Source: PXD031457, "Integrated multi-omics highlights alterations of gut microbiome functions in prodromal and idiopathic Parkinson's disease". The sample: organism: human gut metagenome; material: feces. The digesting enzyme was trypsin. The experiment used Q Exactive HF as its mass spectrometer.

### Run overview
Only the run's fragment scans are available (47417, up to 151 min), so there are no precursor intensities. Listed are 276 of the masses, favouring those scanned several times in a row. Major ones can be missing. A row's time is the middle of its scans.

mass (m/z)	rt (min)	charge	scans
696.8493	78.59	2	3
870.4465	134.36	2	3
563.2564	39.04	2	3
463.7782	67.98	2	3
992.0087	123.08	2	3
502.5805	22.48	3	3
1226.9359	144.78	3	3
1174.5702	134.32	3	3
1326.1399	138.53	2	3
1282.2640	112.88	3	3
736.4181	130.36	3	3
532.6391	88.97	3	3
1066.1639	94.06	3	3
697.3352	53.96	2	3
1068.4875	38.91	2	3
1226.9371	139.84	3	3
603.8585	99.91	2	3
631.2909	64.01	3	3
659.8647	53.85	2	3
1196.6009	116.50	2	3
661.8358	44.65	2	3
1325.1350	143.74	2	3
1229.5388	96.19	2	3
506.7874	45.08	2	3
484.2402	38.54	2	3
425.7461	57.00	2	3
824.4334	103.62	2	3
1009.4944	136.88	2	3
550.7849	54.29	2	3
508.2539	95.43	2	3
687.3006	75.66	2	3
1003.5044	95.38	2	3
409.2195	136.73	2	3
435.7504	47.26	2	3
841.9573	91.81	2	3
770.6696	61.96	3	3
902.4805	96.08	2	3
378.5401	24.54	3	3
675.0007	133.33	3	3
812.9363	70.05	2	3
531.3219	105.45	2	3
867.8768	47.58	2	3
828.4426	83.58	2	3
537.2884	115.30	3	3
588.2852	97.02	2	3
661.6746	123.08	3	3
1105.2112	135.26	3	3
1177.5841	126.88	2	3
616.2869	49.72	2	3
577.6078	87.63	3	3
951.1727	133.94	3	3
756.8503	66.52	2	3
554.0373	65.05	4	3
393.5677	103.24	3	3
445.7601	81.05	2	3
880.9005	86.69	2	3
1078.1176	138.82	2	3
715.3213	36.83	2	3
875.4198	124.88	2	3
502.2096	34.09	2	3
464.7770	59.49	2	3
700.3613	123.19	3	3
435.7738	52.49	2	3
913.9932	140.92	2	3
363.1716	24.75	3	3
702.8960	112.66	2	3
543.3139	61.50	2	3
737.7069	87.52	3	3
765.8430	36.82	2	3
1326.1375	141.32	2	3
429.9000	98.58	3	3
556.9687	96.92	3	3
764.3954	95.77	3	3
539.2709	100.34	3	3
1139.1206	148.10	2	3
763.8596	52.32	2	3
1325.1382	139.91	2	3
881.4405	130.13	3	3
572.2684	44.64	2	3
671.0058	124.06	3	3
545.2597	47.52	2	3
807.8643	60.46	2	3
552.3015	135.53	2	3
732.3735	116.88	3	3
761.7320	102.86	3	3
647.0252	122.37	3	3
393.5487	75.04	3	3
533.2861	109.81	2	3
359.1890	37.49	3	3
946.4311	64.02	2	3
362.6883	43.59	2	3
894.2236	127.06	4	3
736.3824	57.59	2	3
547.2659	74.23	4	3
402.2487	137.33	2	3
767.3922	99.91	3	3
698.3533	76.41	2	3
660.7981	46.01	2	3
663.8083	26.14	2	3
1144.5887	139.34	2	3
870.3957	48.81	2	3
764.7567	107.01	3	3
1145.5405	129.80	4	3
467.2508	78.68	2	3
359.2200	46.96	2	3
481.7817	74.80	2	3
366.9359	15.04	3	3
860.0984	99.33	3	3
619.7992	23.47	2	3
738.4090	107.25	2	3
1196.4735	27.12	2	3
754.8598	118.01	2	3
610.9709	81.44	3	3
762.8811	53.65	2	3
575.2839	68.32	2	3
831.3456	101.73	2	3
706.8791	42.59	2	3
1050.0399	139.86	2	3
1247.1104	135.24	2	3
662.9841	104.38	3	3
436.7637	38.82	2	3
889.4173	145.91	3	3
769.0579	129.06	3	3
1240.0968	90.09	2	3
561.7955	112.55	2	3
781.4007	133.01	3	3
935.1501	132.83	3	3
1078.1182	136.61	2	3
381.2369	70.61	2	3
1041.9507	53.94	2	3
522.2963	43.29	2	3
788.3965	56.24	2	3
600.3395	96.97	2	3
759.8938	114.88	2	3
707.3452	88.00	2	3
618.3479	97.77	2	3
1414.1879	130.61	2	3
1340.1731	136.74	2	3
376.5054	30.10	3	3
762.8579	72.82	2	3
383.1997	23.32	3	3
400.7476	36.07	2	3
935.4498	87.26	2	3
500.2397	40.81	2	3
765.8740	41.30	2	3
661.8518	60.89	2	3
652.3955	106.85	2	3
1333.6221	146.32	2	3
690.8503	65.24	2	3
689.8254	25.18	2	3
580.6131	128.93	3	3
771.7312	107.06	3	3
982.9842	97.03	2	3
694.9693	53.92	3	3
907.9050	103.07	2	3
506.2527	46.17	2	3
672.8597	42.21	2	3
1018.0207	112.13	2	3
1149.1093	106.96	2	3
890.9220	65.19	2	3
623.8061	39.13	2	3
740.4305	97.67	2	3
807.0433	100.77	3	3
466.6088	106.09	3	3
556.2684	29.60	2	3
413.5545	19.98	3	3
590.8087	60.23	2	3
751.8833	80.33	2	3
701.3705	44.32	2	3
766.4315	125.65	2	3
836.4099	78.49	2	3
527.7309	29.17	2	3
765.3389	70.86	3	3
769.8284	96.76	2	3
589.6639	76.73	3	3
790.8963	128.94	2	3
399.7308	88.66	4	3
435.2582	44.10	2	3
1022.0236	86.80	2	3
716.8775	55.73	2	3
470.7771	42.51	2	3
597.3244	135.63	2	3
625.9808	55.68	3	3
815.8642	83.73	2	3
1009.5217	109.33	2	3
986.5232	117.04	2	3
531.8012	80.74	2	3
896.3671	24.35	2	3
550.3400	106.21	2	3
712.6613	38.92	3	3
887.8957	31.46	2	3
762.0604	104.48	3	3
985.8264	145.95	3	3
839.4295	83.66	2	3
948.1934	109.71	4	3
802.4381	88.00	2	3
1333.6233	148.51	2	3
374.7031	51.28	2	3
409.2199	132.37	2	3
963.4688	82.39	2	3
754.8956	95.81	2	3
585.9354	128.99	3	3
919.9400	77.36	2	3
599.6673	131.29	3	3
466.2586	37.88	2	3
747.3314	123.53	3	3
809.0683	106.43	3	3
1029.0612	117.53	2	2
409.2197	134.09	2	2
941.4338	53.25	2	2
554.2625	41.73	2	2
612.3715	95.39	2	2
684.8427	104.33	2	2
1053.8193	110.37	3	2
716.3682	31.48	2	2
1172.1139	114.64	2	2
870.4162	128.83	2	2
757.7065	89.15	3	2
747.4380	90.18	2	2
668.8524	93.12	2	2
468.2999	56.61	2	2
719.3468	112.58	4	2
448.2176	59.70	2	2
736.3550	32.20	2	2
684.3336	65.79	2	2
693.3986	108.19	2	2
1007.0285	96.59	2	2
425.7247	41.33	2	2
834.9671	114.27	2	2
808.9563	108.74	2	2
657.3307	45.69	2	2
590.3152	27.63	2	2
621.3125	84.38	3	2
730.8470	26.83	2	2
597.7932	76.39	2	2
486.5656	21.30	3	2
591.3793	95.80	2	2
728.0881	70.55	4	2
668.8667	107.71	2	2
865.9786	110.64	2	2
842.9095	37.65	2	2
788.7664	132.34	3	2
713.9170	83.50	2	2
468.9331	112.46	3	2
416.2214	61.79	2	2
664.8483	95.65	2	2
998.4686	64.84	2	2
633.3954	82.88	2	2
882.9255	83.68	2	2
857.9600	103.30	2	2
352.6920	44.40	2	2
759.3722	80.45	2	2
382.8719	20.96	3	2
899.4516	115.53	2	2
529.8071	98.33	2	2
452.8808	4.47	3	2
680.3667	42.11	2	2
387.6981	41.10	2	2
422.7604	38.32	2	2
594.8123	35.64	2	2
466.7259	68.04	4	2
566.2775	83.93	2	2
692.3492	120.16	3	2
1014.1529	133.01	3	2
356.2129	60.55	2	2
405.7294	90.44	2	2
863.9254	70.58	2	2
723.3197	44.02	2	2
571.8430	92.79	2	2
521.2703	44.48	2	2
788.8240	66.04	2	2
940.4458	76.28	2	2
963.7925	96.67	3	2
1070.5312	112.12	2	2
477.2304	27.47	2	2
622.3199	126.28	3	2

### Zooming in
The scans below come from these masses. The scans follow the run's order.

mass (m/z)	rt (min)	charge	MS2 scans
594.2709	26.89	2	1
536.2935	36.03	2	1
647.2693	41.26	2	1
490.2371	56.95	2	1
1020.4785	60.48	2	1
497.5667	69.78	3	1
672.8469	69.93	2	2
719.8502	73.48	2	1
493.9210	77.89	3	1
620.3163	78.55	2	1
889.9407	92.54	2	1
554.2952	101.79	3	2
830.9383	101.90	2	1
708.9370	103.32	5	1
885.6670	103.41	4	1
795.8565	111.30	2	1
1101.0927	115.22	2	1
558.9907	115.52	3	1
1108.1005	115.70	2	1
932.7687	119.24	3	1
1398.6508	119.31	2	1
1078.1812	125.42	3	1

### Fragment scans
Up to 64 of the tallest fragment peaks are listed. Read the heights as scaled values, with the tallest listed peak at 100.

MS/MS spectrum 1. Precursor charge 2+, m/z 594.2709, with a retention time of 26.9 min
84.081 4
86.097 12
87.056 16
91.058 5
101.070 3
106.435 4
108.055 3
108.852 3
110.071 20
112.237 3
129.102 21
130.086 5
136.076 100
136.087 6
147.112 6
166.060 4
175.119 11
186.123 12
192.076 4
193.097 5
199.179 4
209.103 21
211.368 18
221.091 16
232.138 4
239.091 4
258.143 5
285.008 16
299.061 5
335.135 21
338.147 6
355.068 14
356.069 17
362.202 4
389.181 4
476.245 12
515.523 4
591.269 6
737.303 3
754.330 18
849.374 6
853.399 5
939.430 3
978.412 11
Labelled peaks: 136.076 [immonium Y], 335.135 [b3], 129.102 [y1-H2O], 754.330 [y6], 221.091 [b2], 87.056 [immonium N], 476.245 [y4], 147.112 [y1], 591.269 [y5], 193.097 [a2], 130.086 [y1-NH3], 258.143 [y2-NH3], 853.399 [y7], 84.081 [immonium K-NH3], 362.202 [y3], 101.070 [immonium Q], 737.303 [y6-NH3]
Proposed sequence: YGNVYDNSQK, probability 99%

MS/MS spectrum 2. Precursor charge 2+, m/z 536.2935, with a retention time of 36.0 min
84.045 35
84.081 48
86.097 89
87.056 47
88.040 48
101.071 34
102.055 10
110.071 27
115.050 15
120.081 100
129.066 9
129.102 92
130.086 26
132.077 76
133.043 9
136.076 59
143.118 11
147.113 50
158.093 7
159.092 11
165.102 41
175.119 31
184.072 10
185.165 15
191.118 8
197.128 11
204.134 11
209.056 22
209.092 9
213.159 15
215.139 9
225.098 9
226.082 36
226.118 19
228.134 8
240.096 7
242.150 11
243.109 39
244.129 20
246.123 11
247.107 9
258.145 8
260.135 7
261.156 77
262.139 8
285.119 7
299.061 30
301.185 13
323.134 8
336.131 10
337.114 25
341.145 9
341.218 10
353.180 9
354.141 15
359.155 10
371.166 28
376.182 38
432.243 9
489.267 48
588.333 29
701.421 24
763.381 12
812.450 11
Labelled peaks: 129.102 [y1-H2O], 86.097 [immonium L/I], 261.156 [y2], 147.113 [y1], 88.040 [immonium D], 84.081 [immonium K-NH3], 489.267 [y4], 87.056 [a1], 243.109 [b2], 376.182 [y3], 226.082 [b2-NH3], 84.045 [immonium Q-NH3], 101.071 [immonium Q], 588.333 [y5], 371.166 [b3], 130.086 [y1-NH3], 701.421 [y6], 244.129 [y2-NH3], 354.141 [b3-NH3], 812.450 [y7-NH3], 359.155 [y3-NH3], 341.218 [internal QLV], 225.098 [b2-H2O]
Proposed sequence: NQQLVLDNK, probability 99%

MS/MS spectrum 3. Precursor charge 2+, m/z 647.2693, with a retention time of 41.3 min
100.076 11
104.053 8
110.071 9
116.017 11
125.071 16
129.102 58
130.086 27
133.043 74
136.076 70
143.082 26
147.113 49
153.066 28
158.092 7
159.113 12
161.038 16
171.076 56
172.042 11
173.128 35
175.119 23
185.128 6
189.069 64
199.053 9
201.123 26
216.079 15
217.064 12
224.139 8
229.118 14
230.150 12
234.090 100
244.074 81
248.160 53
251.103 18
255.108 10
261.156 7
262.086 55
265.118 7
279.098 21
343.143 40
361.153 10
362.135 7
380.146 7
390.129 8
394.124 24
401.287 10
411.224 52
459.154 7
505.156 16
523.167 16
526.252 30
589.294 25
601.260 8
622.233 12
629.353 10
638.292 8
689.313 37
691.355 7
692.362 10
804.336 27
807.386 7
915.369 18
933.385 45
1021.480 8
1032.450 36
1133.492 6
Labelled peaks: 234.090 [a2], 244.074 [b2-H2O], 133.043 [a1], 136.076 [immonium Y], 129.102 [y1-H2O], 262.086 [b2], 248.160 [y2], 411.224 [y3], 147.113 [y1], 933.385 [y7], 343.143 [b3-H2O], 689.313 [y5], 1032.450 [y8], 173.128 [internal TV-CO], 526.252 [y4], 804.336 [y6], 130.086 [y1-NH3], 201.123 [internal TV], 394.124 [internal DYD], 279.098 [internal DY], 915.369 [y7-H2O], 251.103 [internal DY-CO], 523.167 [internal EDYD], 229.118 [internal VE], 230.150 [y2-H2O], 361.153 [b3], 265.118 [internal YT], 380.146 [internal DYT], 362.135 [internal DYT-H2O], 1133.492 [y9]
Proposed sequence: C[+57.0215]TVEDYDYTK, probability 99%

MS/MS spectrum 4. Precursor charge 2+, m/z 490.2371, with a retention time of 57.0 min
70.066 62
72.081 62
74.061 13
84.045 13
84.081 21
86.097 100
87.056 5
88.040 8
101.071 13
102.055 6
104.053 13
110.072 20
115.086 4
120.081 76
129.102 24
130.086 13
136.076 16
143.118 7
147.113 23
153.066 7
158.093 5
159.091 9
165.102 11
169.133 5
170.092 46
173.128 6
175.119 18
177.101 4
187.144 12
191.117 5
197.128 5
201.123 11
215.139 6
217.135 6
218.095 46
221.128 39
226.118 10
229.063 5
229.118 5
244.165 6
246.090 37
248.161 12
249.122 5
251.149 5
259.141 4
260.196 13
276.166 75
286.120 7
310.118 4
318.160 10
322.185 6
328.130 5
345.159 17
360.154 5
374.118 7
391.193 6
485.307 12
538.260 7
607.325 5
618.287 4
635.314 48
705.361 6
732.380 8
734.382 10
Labelled peaks: 120.081 [immonium F], 276.166 [y2], 72.081 [immonium V], 70.066 [immonium P], 635.314 [y5], 218.095 [a2], 246.090 [b2], 175.119 [y1], 345.159 [b3], 74.061 [immonium T], 104.053 [immonium M], 734.382 [y6], 318.160 [y5++], 88.040 [immonium D], 538.260 [y4], 391.193 [y3], 87.056 [a1], 229.063 [b2-NH3], 169.133 [internal VP-CO], 360.154 [internal PFD], 158.093 [y1-NH3], 328.130 [b3-NH3], 197.128 [internal VP], 618.287 [y5-NH3], 259.141 [y2-NH3]
Proposed sequence: NMVPFDTR, probability 99%

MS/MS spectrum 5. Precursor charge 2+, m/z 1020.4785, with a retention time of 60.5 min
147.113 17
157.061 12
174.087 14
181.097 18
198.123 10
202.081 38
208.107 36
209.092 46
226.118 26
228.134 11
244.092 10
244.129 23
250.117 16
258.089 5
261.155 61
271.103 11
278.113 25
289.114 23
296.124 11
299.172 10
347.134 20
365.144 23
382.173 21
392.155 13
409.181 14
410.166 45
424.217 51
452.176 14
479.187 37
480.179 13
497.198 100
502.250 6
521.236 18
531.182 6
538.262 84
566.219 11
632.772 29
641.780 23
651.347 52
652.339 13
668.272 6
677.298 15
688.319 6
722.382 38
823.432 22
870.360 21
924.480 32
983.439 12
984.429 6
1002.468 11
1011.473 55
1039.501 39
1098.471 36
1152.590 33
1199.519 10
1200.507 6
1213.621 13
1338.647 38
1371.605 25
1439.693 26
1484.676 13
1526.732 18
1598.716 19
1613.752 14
Labelled peaks: 497.198 [b5-NH3], 538.262 [y4], 261.155 [y2], 1011.473 [precursor-H2O++], 651.347 [y5], 424.217 [y3], 209.092 [b2-NH3], 410.166 [b4-NH3], 1039.501 [y9], 202.081 [internal SN], 722.382 [y6], 1338.647 [y12], 1098.471 [b11-H2O], 208.107 [b2-H2O], 1152.590 [y10], 924.480 [y8], 226.118 [b2], 1439.693 [y13], 1371.605 [b14-H2O], 278.113 [internal NY], 244.129 [y2-NH3], 289.114 [internal SNS], 823.432 [y7], 870.360 [b9-H2O], 1598.716 [b16-H2O], 1526.732 [y14], 521.236 [y4-NH3], 147.113 [y1], 250.117 [internal NY-CO], 174.087 [internal SN-CO], 409.181 [b4-H2O], 1613.752 [y15], 392.155 [internal NYN], 1484.676 [b15-H2O], 983.439 [b10-H2O], 228.134 [internal LN], 271.103 [internal SNS-H2O], 296.124 [b3-NH3], 1199.519 [b12-H2O], 299.172 [internal ALN], 198.123 [a2], 984.429 [b10-NH3], 1200.507 [b12-NH3]
Proposed sequence: QPSNSSTGELDTTALNYNK, probability 99%

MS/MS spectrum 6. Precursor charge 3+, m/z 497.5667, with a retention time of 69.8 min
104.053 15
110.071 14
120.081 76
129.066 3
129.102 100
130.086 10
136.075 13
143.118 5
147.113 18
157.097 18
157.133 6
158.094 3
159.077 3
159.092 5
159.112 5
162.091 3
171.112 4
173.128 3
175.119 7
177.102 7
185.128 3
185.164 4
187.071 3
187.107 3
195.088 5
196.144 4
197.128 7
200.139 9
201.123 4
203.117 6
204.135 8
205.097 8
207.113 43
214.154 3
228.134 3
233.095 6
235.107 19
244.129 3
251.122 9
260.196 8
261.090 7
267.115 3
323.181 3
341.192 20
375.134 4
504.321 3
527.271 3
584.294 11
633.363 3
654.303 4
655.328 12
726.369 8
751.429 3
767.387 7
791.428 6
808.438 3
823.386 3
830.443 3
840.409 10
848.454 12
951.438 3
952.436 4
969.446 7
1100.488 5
Labelled peaks: 129.102 [a2], 120.081 [immonium F], 207.113 [internal SF-CO], 341.192 [y3], 235.107 [internal SF], 157.097 [b2], 147.113 [y1], 104.053 [immonium M], 110.071 [immonium H], 655.328 [y6], 584.294 [y5], 130.086 [y1-NH3], 840.409 [y8], 204.135 [y2], 726.369 [y7], 969.446 [y9], 261.090 [internal ME], 233.095 [internal ME-CO], 1100.488 [y10], 159.092 [immonium W], 195.088 [internal HG], 375.134 [internal MEN], 952.436 [y9-NH3], 244.129 [b3], 823.386 [y8-NH3], 951.438 [y9-H2O], 187.107 [y2-NH3], 323.181 [y3-H2O], 527.271 [y4], 129.066 [internal AG]
Proposed sequence: GVSFMENAAGWHGK, probability 99%

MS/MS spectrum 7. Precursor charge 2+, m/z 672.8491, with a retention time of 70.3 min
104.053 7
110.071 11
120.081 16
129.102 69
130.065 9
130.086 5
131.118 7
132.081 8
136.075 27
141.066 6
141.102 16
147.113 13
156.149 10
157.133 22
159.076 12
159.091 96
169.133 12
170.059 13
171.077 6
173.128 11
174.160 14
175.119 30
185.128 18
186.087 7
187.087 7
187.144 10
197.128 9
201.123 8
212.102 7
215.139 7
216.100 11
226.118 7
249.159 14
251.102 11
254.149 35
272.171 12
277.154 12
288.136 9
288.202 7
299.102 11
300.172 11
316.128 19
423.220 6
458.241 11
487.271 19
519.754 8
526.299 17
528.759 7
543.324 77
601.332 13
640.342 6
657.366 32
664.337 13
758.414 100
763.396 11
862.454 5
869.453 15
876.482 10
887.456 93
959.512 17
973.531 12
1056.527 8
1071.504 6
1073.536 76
Labelled peaks: 758.414 [y7], 159.091 [immonium W], 887.456 [y8], 543.324 [y5], 1073.536 [y9], 254.149 [b3-H2O], 657.366 [y6], 175.119 [y1], 316.128 [internal WE], 526.299 [y5-NH3], 869.453 [y8-H2O], 664.337 [precursor-NH3++], 159.076 [b2], 173.128 [internal SI-CO], 458.241 [b4], 300.172 [internal IW], 187.144 [internal TI-CO], 288.136 [internal WE-CO], 197.128 [internal TI-H2O], 201.123 [internal SI], 288.202 [y2], 215.139 [internal TI], 528.759 [y9-NH3++], 212.102 [internal NP], 640.342 [y6-NH3], 141.066 [b2-H2O]
Proposed sequence: ASIWETNPGTIR, probability 99%

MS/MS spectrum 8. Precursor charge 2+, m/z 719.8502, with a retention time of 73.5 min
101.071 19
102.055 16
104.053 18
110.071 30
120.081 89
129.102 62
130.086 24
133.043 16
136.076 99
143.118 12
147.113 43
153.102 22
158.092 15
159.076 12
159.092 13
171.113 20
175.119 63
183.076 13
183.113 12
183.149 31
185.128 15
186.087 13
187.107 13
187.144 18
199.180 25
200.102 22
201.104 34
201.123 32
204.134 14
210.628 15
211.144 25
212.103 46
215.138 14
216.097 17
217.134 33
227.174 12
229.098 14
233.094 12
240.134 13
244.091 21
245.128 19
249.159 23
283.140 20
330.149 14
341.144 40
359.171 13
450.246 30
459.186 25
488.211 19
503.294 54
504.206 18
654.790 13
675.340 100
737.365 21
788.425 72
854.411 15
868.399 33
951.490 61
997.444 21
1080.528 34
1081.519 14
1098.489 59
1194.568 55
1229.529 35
Labelled peaks: 675.340 [y6], 136.076 [immonium Y], 120.081 [immonium F], 788.425 [y7], 175.119 [y1], 951.490 [y8], 1194.568 [y10], 503.294 [y4], 341.144 [internal PNE], 1080.528 [y9], 217.134 [a2], 245.128 [b2], 488.211 [b4], 504.206 [internal PNEY], 102.055 [immonium E], 158.092 [y1-NH3], 359.171 [b3]
Proposed sequence: FPNEYLGDTNLR, probability 99%

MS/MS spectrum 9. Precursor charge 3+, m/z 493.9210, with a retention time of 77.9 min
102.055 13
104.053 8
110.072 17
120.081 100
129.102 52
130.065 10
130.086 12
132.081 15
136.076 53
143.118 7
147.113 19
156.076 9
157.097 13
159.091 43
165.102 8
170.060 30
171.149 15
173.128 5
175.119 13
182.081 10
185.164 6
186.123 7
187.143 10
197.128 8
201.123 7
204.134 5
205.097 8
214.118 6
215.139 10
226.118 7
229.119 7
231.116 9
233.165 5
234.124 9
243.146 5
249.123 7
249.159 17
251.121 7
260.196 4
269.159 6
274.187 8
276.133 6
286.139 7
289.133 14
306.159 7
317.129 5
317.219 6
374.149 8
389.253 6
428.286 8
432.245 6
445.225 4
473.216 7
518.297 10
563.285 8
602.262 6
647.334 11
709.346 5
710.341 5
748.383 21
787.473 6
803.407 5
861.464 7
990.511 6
Labelled peaks: 120.081 [immonium F], 129.102 [y1-H2O], 159.091 [immonium W], 748.383 [y6], 147.113 [y1], 102.055 [immonium E], 130.086 [y1-NH3], 647.334 [y5], 518.297 [y4], 286.139 [internal GVE], 861.464 [y7], 306.159 [a2], 389.253 [y3], 990.511 [y8]
Proposed sequence: WFGVELTEENKK, probability 99%

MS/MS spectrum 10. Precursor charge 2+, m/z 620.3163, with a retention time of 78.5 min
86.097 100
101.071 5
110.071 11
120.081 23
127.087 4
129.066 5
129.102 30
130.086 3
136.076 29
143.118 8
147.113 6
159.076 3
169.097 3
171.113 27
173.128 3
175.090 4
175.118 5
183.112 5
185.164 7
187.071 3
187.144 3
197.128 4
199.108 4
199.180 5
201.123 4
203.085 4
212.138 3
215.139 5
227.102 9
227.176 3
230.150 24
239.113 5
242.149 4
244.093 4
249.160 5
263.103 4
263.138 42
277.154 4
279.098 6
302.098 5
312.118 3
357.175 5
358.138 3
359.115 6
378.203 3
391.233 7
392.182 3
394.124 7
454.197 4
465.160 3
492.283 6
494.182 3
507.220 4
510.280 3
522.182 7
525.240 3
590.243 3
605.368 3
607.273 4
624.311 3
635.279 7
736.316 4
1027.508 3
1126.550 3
Labelled peaks: 86.097 [immonium L/I], 263.138 [y2], 136.076 [immonium Y], 171.113 [b2], 230.150 [internal TK], 120.081 [immonium F], 143.118 [a2], 394.124 [internal DDY], 391.233 [y3], 279.098 [internal DY], 492.283 [y4], 101.071 [internal GA-CO], 357.175 [b4], 302.098 [internal ADD], 215.139 [internal IT], 249.160 [internal YI-CO], 129.066 [internal GA], 244.093 [internal GAD], 197.128 [internal IT-H2O], 454.197 [b5-H2O], 242.149 [b3], 277.154 [internal YI], 212.138 [internal TK-H2O], 378.203 [internal YIT], 392.182 [internal DYI], 465.160 [internal ADDY], 605.368 [y5], 1126.550 [y10], 187.144 [internal IT-CO], 159.076 [internal AD-CO], 187.071 [internal AD]
Proposed sequence: IGADDYITKPF, probability 95%

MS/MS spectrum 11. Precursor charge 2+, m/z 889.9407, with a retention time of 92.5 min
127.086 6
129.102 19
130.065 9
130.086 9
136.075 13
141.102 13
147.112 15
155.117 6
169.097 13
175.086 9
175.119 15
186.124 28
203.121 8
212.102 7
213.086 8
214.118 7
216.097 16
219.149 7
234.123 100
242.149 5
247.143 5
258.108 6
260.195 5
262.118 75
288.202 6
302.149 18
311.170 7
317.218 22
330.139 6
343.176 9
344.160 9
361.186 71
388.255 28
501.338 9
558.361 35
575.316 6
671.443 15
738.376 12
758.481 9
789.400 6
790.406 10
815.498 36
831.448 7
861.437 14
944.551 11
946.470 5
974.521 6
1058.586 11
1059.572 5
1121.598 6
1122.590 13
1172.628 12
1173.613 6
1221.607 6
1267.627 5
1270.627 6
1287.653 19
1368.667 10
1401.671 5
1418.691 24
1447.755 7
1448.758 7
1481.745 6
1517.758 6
Labelled peaks: 234.123 [a2], 262.118 [b2], 361.186 [b3], 815.498 [y9], 558.361 [y6], 388.255 [y4], 1418.691 [y14], 317.218 [y3], 129.102 [y1-H2O], 1287.653 [y13], 671.443 [y7], 147.112 [y1], 1172.628 [y12], 1058.586 [y11], 344.160 [b3-NH3], 501.338 [y5], 758.481 [y8], 343.176 [b3-H2O], 130.086 [y1-NH3], 219.149 [internal FV-CO], 1270.627 [y13-NH3], 1517.758 [y15], 1401.671 [y14-NH3], 260.195 [y2], 247.143 [internal FV], 242.149 [internal GLA]
Proposed sequence: NFVMDNNEGSLGLAGLK, probability 99%

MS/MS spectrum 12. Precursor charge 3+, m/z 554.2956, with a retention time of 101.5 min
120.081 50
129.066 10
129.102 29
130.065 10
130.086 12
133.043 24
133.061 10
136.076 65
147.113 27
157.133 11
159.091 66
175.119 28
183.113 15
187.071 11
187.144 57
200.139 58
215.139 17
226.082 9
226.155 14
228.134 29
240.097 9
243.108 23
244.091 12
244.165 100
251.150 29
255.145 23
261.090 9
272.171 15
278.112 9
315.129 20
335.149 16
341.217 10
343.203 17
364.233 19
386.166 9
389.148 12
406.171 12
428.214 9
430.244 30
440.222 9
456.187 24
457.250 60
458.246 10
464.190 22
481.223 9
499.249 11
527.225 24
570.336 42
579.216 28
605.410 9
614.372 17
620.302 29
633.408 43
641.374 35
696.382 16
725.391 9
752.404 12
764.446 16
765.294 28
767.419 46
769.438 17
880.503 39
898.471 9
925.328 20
Labelled peaks: 244.165 [y2], 159.091 [immonium W], 136.076 [immonium Y], 187.144 [a2], 430.244 [y3], 620.302 [b5], 129.102 [y1-H2O], 147.113 [y1], 315.129 [internal ADQ], 343.203 [b3], 215.139 [b2], 614.372 [y5], 272.171 [y4++], 226.155 [y2-H2O], 406.171 [internal QNY], 130.086 [y1-NH3], 428.214 [internal LADQ], 725.391 [y6-NH3], 386.166 [internal ADQA]
Proposed sequence: TIQNYLADQALWPK, probability 99%

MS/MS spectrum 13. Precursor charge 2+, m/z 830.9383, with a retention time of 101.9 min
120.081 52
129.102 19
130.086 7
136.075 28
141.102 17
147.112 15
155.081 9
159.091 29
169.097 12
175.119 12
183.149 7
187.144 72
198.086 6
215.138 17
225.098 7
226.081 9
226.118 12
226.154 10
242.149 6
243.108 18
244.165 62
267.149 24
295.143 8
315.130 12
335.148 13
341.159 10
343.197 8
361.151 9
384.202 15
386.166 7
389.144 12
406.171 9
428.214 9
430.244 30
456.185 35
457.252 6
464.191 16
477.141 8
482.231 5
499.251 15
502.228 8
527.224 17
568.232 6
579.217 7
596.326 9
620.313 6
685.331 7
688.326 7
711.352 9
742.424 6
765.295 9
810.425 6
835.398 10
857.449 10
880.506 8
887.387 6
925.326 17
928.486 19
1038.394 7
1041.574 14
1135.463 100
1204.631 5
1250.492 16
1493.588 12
Same neutral mass as scan 12, at another charge and at about the same time. Shared peaks include that scan's b2, b3, y1, y2 and y3.
Labelled peaks: 187.144 [a2], 244.165 [y2], 430.244 [y3], 159.091 [immonium W], 136.075 [immonium Y], 129.102 [y1-H2O], 928.486 [y8], 215.138 [b2], 147.112 [y1], 1041.574 [y9], 315.130 [internal ADQ], 857.449 [y7], 226.154 [y2-H2O], 406.171 [internal QNY], 428.214 [internal LADQ], 343.197 [b3], 386.166 [internal ADQA], 130.086 [y1-NH3], 742.424 [y6], 1204.631 [y10]
Proposed sequence: TIQNYLADQALWPK, probability 99%

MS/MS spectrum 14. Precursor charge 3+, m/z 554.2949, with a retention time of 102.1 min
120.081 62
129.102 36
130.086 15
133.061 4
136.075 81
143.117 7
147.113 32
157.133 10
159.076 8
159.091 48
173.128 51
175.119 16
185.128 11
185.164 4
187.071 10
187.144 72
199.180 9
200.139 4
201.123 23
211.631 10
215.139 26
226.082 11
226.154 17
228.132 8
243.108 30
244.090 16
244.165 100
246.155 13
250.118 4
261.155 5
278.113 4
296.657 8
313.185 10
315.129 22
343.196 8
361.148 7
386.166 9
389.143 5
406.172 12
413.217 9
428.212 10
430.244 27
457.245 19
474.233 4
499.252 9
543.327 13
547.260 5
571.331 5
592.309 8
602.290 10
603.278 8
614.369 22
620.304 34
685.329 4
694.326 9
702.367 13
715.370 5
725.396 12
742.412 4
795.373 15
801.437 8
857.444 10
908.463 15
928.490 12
Same neutral mass as scan 13, in a different charge state and at about the same time. Recurring here: that scan's b2, b3, y1, y2, y3, y6, y7 and y8.
Labelled peaks: 244.165 [y2], 136.075 [immonium Y], 187.144 [a2], 159.091 [immonium W], 129.102 [y1-H2O], 620.304 [b5], 147.113 [y1], 243.108 [internal QN], 430.244 [y3], 215.139 [b2], 315.129 [internal ADQ], 614.369 [y5], 457.245 [b4], 226.154 [y2-H2O], 244.090 [internal DQ], 130.086 [y1-NH3], 543.327 [y4], 928.490 [y8], 406.172 [internal QNY], 725.396 [y6-NH3], 185.128 [internal LA], 157.133 [internal LA-CO], 857.444 [y7], 602.290 [b5-H2O], 313.185 [internal QAL], 428.212 [internal LADQ], 187.071 [internal AD], 386.166 [internal ADQA], 413.217 [y3-NH3], 603.278 [b5-NH3], 343.196 [b3], 592.309 [a5], 159.076 [internal AD-CO], 715.370 [b6-H2O], 742.412 [y6], 278.113 [internal NY], 250.118 [internal NY-CO]
Proposed sequence: TIQNYLADQALWPK, probability 99%

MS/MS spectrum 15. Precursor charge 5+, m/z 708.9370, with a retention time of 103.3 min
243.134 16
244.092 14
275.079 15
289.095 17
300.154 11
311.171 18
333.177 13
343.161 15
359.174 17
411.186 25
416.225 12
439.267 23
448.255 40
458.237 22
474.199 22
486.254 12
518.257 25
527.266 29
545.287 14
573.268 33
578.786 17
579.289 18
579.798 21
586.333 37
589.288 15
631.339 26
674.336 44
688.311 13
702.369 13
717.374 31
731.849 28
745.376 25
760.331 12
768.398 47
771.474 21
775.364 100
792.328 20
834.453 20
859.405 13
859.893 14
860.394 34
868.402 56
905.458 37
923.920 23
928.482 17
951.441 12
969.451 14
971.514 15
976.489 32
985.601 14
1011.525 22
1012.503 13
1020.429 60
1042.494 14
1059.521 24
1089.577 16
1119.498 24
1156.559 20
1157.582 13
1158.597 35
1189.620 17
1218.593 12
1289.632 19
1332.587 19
Labelled peaks: 775.364 [y14++], 868.402 [y15++], 768.398 [y7], 674.336 [y12++], 905.458 [y8], 1158.597 [b11], 860.394 [y15-NH3++ isotope], 573.268 [b5], 976.489 [y9], 731.849 [y13++], 631.339 [y6], 518.257 [y5], 923.920 [y16-NH3++], 1011.525 [b10], 458.237 [internal PGGVF], 474.199 [b4], 579.798 [b11++], 1289.632 [b12], 311.171 [internal PGGV], 289.095 [internal C[+57.0215]Q], 359.174 [b3], 1089.577 [y10], 243.134 [internal EL], 343.161 [internal VQD], 275.079 [internal NC[+57.0215]], 545.287 [y10++], 859.893 [y15-NH3++], 244.092 [internal QD], 333.177 [y3], 859.405 [y15-H2O++]
Proposed sequence: MVQDVKPGGVFMINC[+57.0215]QWSDEELAHHLNADAK with an M+1 precursor, probability 98%

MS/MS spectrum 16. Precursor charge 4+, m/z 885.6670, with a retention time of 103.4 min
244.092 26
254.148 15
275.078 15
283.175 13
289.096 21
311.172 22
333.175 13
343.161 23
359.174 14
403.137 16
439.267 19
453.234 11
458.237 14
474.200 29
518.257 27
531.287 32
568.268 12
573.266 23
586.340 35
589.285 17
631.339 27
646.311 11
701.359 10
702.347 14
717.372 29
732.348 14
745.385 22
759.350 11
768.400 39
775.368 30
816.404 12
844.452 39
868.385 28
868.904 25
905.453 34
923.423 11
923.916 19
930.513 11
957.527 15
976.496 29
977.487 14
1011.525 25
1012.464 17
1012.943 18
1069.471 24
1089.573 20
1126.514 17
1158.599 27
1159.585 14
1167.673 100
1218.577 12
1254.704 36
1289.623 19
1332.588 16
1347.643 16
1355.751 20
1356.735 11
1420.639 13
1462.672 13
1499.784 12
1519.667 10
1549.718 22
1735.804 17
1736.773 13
Labelled peaks: 768.400 [y7], 905.453 [y8], 775.368 [y14++], 976.496 [y9], 474.200 [b4], 1158.599 [b11], 518.257 [y5], 631.339 [y6], 1011.525 [b10], 1069.471 [y18++], 343.161 [internal VQD], 573.266 [b5], 311.172 [internal PGGV], 1549.718 [y14], 1089.573 [y10], 923.916 [y16-NH3++], 1289.623 [b12], 1012.464 [y17++], 1735.804 [y15], 403.137 [internal NC[+57.0215]Q], 1347.643 [y12], 359.174 [b3], 458.237 [internal PGGVF], 283.175 [internal KPG], 333.175 [y3], 1462.672 [y13], 923.423 [y16-H2O++], 453.234 [y8++], 701.359 [b6]
Proposed sequence: MVQDVKPGGVFMINC[+57.0215]QWSDEELAHHLNADAK, probability 99%

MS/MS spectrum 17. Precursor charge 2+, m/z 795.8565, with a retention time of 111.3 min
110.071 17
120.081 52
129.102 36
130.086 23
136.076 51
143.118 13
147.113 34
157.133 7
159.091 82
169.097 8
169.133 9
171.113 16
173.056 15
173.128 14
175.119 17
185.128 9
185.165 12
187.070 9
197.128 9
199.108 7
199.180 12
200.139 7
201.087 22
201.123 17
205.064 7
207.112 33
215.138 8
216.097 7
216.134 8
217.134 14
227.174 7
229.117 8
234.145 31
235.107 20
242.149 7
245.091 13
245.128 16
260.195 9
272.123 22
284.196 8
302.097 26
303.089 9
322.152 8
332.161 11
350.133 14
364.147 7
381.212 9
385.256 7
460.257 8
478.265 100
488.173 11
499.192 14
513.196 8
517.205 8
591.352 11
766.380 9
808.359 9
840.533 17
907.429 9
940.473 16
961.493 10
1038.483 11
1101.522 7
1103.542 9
Labelled peaks: 478.265 [y4], 159.091 [immonium W], 120.081 [immonium F], 136.076 [immonium Y], 129.102 [y1-H2O], 147.113 [y1], 207.112 [internal SF-CO], 234.145 [y2], 302.097 [b3], 130.086 [y1-NH3], 235.107 [internal SF], 201.123 [internal DI-CO], 245.128 [internal PF], 940.473 [y8], 173.056 [b2], 350.133 [internal SFD], 217.134 [internal PF-CO], 591.352 [y5], 332.161 [internal PFS], 488.173 [b4], 1103.542 [y9], 187.070 [internal GE], 381.212 [y3], 460.257 [y4-H2O], 513.196 [internal YSFD], 216.134 [y2-H2O], 229.117 [internal DI]
Proposed sequence: DGEWYSFDIPFSK, probability 99%

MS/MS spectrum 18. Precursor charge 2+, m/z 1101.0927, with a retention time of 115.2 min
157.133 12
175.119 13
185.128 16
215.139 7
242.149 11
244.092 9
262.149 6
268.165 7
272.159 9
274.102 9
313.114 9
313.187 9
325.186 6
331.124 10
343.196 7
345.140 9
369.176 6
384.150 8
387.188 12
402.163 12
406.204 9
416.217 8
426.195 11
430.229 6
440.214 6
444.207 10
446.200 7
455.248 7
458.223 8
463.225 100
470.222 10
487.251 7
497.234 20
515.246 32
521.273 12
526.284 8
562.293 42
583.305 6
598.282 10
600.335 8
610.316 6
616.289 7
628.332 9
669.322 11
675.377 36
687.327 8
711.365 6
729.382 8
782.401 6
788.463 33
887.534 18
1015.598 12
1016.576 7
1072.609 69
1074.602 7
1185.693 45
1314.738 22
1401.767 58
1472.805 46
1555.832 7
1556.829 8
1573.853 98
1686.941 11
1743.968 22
Labelled peaks: 463.225 [y5], 1573.853 [y16], 1072.609 [y11], 1401.767 [y14], 1472.805 [y15], 1185.693 [y12], 562.293 [y6], 675.377 [y7], 788.463 [y8], 515.246 [b6], 1314.738 [y13], 1743.968 [y18], 497.234 [b6-H2O], 887.534 [y9], 185.128 [b2], 175.119 [y1], 157.133 [a2], 387.188 [b4], 242.149 [internal AGI], 1686.941 [y17], 331.124 [internal SDAG], 244.092 [internal DAG], 274.102 [internal SDA], 272.159 [b3], 628.332 [b7], 406.204 [y4], 600.335 [a7], 729.382 [b8], 1556.829 [y16-NH3], 458.223 [b5], 487.251 [a6], 215.139 [internal IT], 343.196 [internal AGIT], 1555.832 [y16-H2O], 446.200 [y5-NH3], 610.316 [b7-H2O], 430.229 [a5], 262.149 [y2], 440.214 [b5-H2O], 782.401 [b9-H2O], 711.365 [b8-H2O], 369.176 [b4-H2O]
Proposed sequence: ALSDAGITASELGQVLLVGGSSR, probability 99%

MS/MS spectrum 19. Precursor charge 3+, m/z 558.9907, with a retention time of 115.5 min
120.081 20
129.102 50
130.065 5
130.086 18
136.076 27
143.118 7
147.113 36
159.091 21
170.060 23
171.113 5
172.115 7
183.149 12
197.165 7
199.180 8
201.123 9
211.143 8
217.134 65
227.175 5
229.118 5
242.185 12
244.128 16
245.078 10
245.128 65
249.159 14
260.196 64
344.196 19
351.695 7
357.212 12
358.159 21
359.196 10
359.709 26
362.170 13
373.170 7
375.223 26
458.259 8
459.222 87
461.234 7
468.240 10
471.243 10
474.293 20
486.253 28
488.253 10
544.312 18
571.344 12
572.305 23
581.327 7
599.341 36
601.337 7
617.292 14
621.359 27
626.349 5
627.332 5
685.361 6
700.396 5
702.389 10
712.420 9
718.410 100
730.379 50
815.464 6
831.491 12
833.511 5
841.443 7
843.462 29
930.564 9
Labelled peaks: 718.410 [y6], 459.222 [internal PFVD], 245.128 [b2], 217.134 [a2], 260.196 [y2], 730.379 [b6], 129.102 [y1-H2O], 147.113 [y1], 843.462 [b7], 486.253 [internal IKDE], 621.359 [y5], 375.223 [y3], 359.709 [y6++], 572.305 [internal PFVDL], 358.159 [internal DEL], 120.081 [immonium F], 474.293 [y4], 344.196 [internal PFV], 130.086 [y1-NH3], 244.128 [internal KD], 617.292 [b5], 362.170 [internal FVD], 357.212 [y3-H2O], 831.491 [y7], 183.149 [internal LP-CO], 242.185 [y2-H2O], 245.078 [internal DE], 471.243 [internal DELI], 702.389 [a6], 488.253 [b4], 201.123 [internal DL-CO], 199.180 [internal LI-CO], 211.143 [internal LP], 373.170 [internal KDE], 815.464 [a7], 227.175 [internal LI], 229.118 [internal DL], 700.396 [y6-H2O]
Proposed sequence: MIKDELILPFVDLK with an M+1 precursor, probability 99%

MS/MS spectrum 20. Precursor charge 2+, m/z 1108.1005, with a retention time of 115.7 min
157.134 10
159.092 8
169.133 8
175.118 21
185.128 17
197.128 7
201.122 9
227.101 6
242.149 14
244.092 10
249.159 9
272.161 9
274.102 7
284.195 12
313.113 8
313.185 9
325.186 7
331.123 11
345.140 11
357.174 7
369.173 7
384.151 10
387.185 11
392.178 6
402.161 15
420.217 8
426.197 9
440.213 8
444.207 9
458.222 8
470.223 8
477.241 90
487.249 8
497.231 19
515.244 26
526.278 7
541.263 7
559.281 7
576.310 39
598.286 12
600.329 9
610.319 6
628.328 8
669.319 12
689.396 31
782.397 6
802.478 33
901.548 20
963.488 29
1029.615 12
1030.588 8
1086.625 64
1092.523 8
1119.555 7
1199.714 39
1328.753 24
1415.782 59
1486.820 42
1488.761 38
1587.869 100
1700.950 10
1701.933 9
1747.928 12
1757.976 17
Labelled peaks: 1587.869 [y16], 477.241 [y5], 1086.625 [y11], 1415.782 [y14], 1486.820 [y15], 576.310 [y6], 1199.714 [y12], 802.478 [y8], 689.396 [y7], 515.244 [b6], 1328.753 [y13], 901.548 [y9], 497.231 [b6-H2O], 1757.976 [y18], 185.128 [b2], 242.149 [internal AGI], 1029.615 [y10], 331.123 [internal SDAG], 387.185 [b4], 157.134 [a2], 1700.950 [y17], 244.092 [internal DAG], 201.122 [internal LS], 272.161 [b3], 628.328 [b7], 487.249 [a6], 420.217 [y4], 440.213 [b5-H2O], 458.222 [b5], 274.102 [internal SDA], 369.173 [b4-H2O], 357.174 [internal DAGI], 559.281 [y6-NH3], 610.319 [b7-H2O], 782.397 [b9-H2O]
Proposed sequence: ALSDAGITASELGQVLLVGGSSR[+14.0157], probability 30%

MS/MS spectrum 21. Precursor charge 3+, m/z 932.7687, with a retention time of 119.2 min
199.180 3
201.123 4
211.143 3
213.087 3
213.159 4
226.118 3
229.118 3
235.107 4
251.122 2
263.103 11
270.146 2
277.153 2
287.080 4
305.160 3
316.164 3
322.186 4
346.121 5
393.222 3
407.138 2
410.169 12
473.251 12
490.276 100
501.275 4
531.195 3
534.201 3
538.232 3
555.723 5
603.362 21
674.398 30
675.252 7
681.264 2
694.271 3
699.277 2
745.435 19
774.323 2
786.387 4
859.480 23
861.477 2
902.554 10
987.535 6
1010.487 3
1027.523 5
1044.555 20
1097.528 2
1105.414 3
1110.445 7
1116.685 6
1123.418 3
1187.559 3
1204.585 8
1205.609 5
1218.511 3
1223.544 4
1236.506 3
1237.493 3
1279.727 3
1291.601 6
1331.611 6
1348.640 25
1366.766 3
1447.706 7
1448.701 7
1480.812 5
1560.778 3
Labelled peaks: 490.276 [y4], 674.398 [y6], 1348.640 [y13], 859.480 [y8], 603.362 [y5], 1044.555 [y10], 745.435 [y7], 410.169 [b3], 473.251 [y4-NH3], 263.103 [b2], 1204.585 [y11], 1448.701 [y14 isotope], 1447.706 [y14], 1291.601 [y12], 987.535 [y9], 1331.611 [y13-NH3], 1027.523 [y10-NH3], 213.159 [internal LV], 322.186 [y2], 235.107 [a2], 1236.506 [b10], 1105.414 [b9-H2O], 1218.511 [b10-H2O], 393.222 [y3], 1123.418 [b9], 316.164 [internal PAF], 538.232 [internal C[+57.0215]TYL], 1560.778 [y15], 305.160 [y2-NH3], 211.143 [internal LP], 1187.559 [y11-NH3], 277.153 [internal YL], 681.264 [b6-H2O], 699.277 [b6]
Proposed sequence: FDFMGTC[+57.0215]TYLLVGSC[+57.0215]GQNAALPAFR, probability 99%

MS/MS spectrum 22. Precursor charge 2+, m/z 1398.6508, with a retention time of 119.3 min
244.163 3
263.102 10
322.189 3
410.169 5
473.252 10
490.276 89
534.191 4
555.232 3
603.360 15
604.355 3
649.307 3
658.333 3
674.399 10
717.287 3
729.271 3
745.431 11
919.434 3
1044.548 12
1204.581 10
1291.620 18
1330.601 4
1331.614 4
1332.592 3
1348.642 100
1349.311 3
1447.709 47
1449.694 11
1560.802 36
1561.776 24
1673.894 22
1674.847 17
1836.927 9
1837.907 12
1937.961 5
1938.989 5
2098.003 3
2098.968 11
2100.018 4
Same neutral mass as scan 21, in a different charge state and at about the same time. Shared peaks include that scan's y6, y7, y10, y11, y12, y13, y14 and y15.
Labelled peaks: 1348.642 [y13], 490.276 [y4], 1447.709 [y14], 1560.802 [y15], 1673.894 [y16], 1291.620 [y12], 603.360 [y5], 1044.548 [y10], 745.431 [y7], 674.399 [y6], 473.252 [y4-NH3], 263.102 [b2], 1204.581 [y11], 1836.927 [y17], 410.169 [b3], 1937.961 [y18], 1331.614 [y13-NH3], 2098.003 [y19], 322.189 [y2]
Proposed sequence: FDFMGTC[+57.0215]TYLLVGSC[+57.0215]GQNAALPAFR, probability 99%

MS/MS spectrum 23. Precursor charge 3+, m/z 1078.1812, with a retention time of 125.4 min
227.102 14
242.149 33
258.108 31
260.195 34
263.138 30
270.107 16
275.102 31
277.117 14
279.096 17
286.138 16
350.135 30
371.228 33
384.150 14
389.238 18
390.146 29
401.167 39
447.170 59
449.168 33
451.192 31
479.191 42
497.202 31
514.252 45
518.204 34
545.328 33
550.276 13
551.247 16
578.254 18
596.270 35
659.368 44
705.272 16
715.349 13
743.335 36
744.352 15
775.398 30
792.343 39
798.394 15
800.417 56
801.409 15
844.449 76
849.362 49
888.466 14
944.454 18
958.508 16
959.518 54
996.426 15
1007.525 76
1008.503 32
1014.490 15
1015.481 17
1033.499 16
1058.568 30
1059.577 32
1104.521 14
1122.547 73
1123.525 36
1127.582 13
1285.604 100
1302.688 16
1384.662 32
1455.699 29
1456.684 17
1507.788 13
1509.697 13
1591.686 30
Labelled peaks: 1285.604 [y11], 844.449 [y8], 1007.525 [y9], 1122.547 [y10], 514.252 [internal PSSEI], 659.368 [y6], 479.191 [b4-H2O], 401.167 [internal PSSE], 743.335 [b6], 596.270 [b5], 260.195 [y2], 242.149 [internal GLA], 371.228 [y3-H2O], 545.328 [y5], 1384.662 [y12], 497.202 [b4], 275.102 [b2-H2O], 350.135 [b3], 1591.686 [b14], 263.138 [internal VY], 1455.699 [y13], 389.238 [y3], 578.254 [b5-H2O], 279.096 [internal YD], 286.138 [internal DGL], 1104.521 [y10-H2O], 1509.697 [y14-NH3]
Proposed sequence: EYGFVFPSSEIYDGLAAVYDYGQNGVELK with an M+2 precursor, probability 99%

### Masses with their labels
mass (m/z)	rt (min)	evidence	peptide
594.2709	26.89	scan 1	YGNVYDNSQK
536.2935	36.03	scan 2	NQQLVLDNK
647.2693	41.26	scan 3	C[+57.0215]TVEDYDYTK
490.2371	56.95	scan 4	NMVPFDTR
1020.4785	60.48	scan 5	QPSNSSTGELDTTALNYNK
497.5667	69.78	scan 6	GVSFMENAAGWHGK
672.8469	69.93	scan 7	ASIWETNPGTIR
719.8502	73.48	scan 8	FPNEYLGDTNLR
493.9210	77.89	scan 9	WFGVELTEENKK
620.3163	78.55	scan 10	IGADDYITKPF
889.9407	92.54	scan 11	NFVMDNNEGSLGLAGLK
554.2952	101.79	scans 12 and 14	TIQNYLADQALWPK
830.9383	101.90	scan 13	TIQNYLADQALWPK
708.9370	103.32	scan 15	MVQDVKPGGVFMINC[+57.0215]QWSDEELAHHLNADAK with an M+1 precursor
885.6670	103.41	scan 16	MVQDVKPGGVFMINC[+57.0215]QWSDEELAHHLNADAK
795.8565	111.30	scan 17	DGEWYSFDIPFSK
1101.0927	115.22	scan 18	ALSDAGITASELGQVLLVGGSSR
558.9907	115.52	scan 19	MIKDELILPFVDLK with an M+1 precursor
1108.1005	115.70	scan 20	ALSDAGITASELGQVLLVGGSSR[+14.0157] (only a guess)
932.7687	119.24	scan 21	FDFMGTC[+57.0215]TYLLVGSC[+57.0215]GQNAALPAFR
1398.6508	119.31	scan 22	FDFMGTC[+57.0215]TYLLVGSC[+57.0215]GQNAALPAFR
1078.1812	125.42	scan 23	EYGFVFPSSEIYDGLAAVYDYGQNGVELK with an M+2 precursor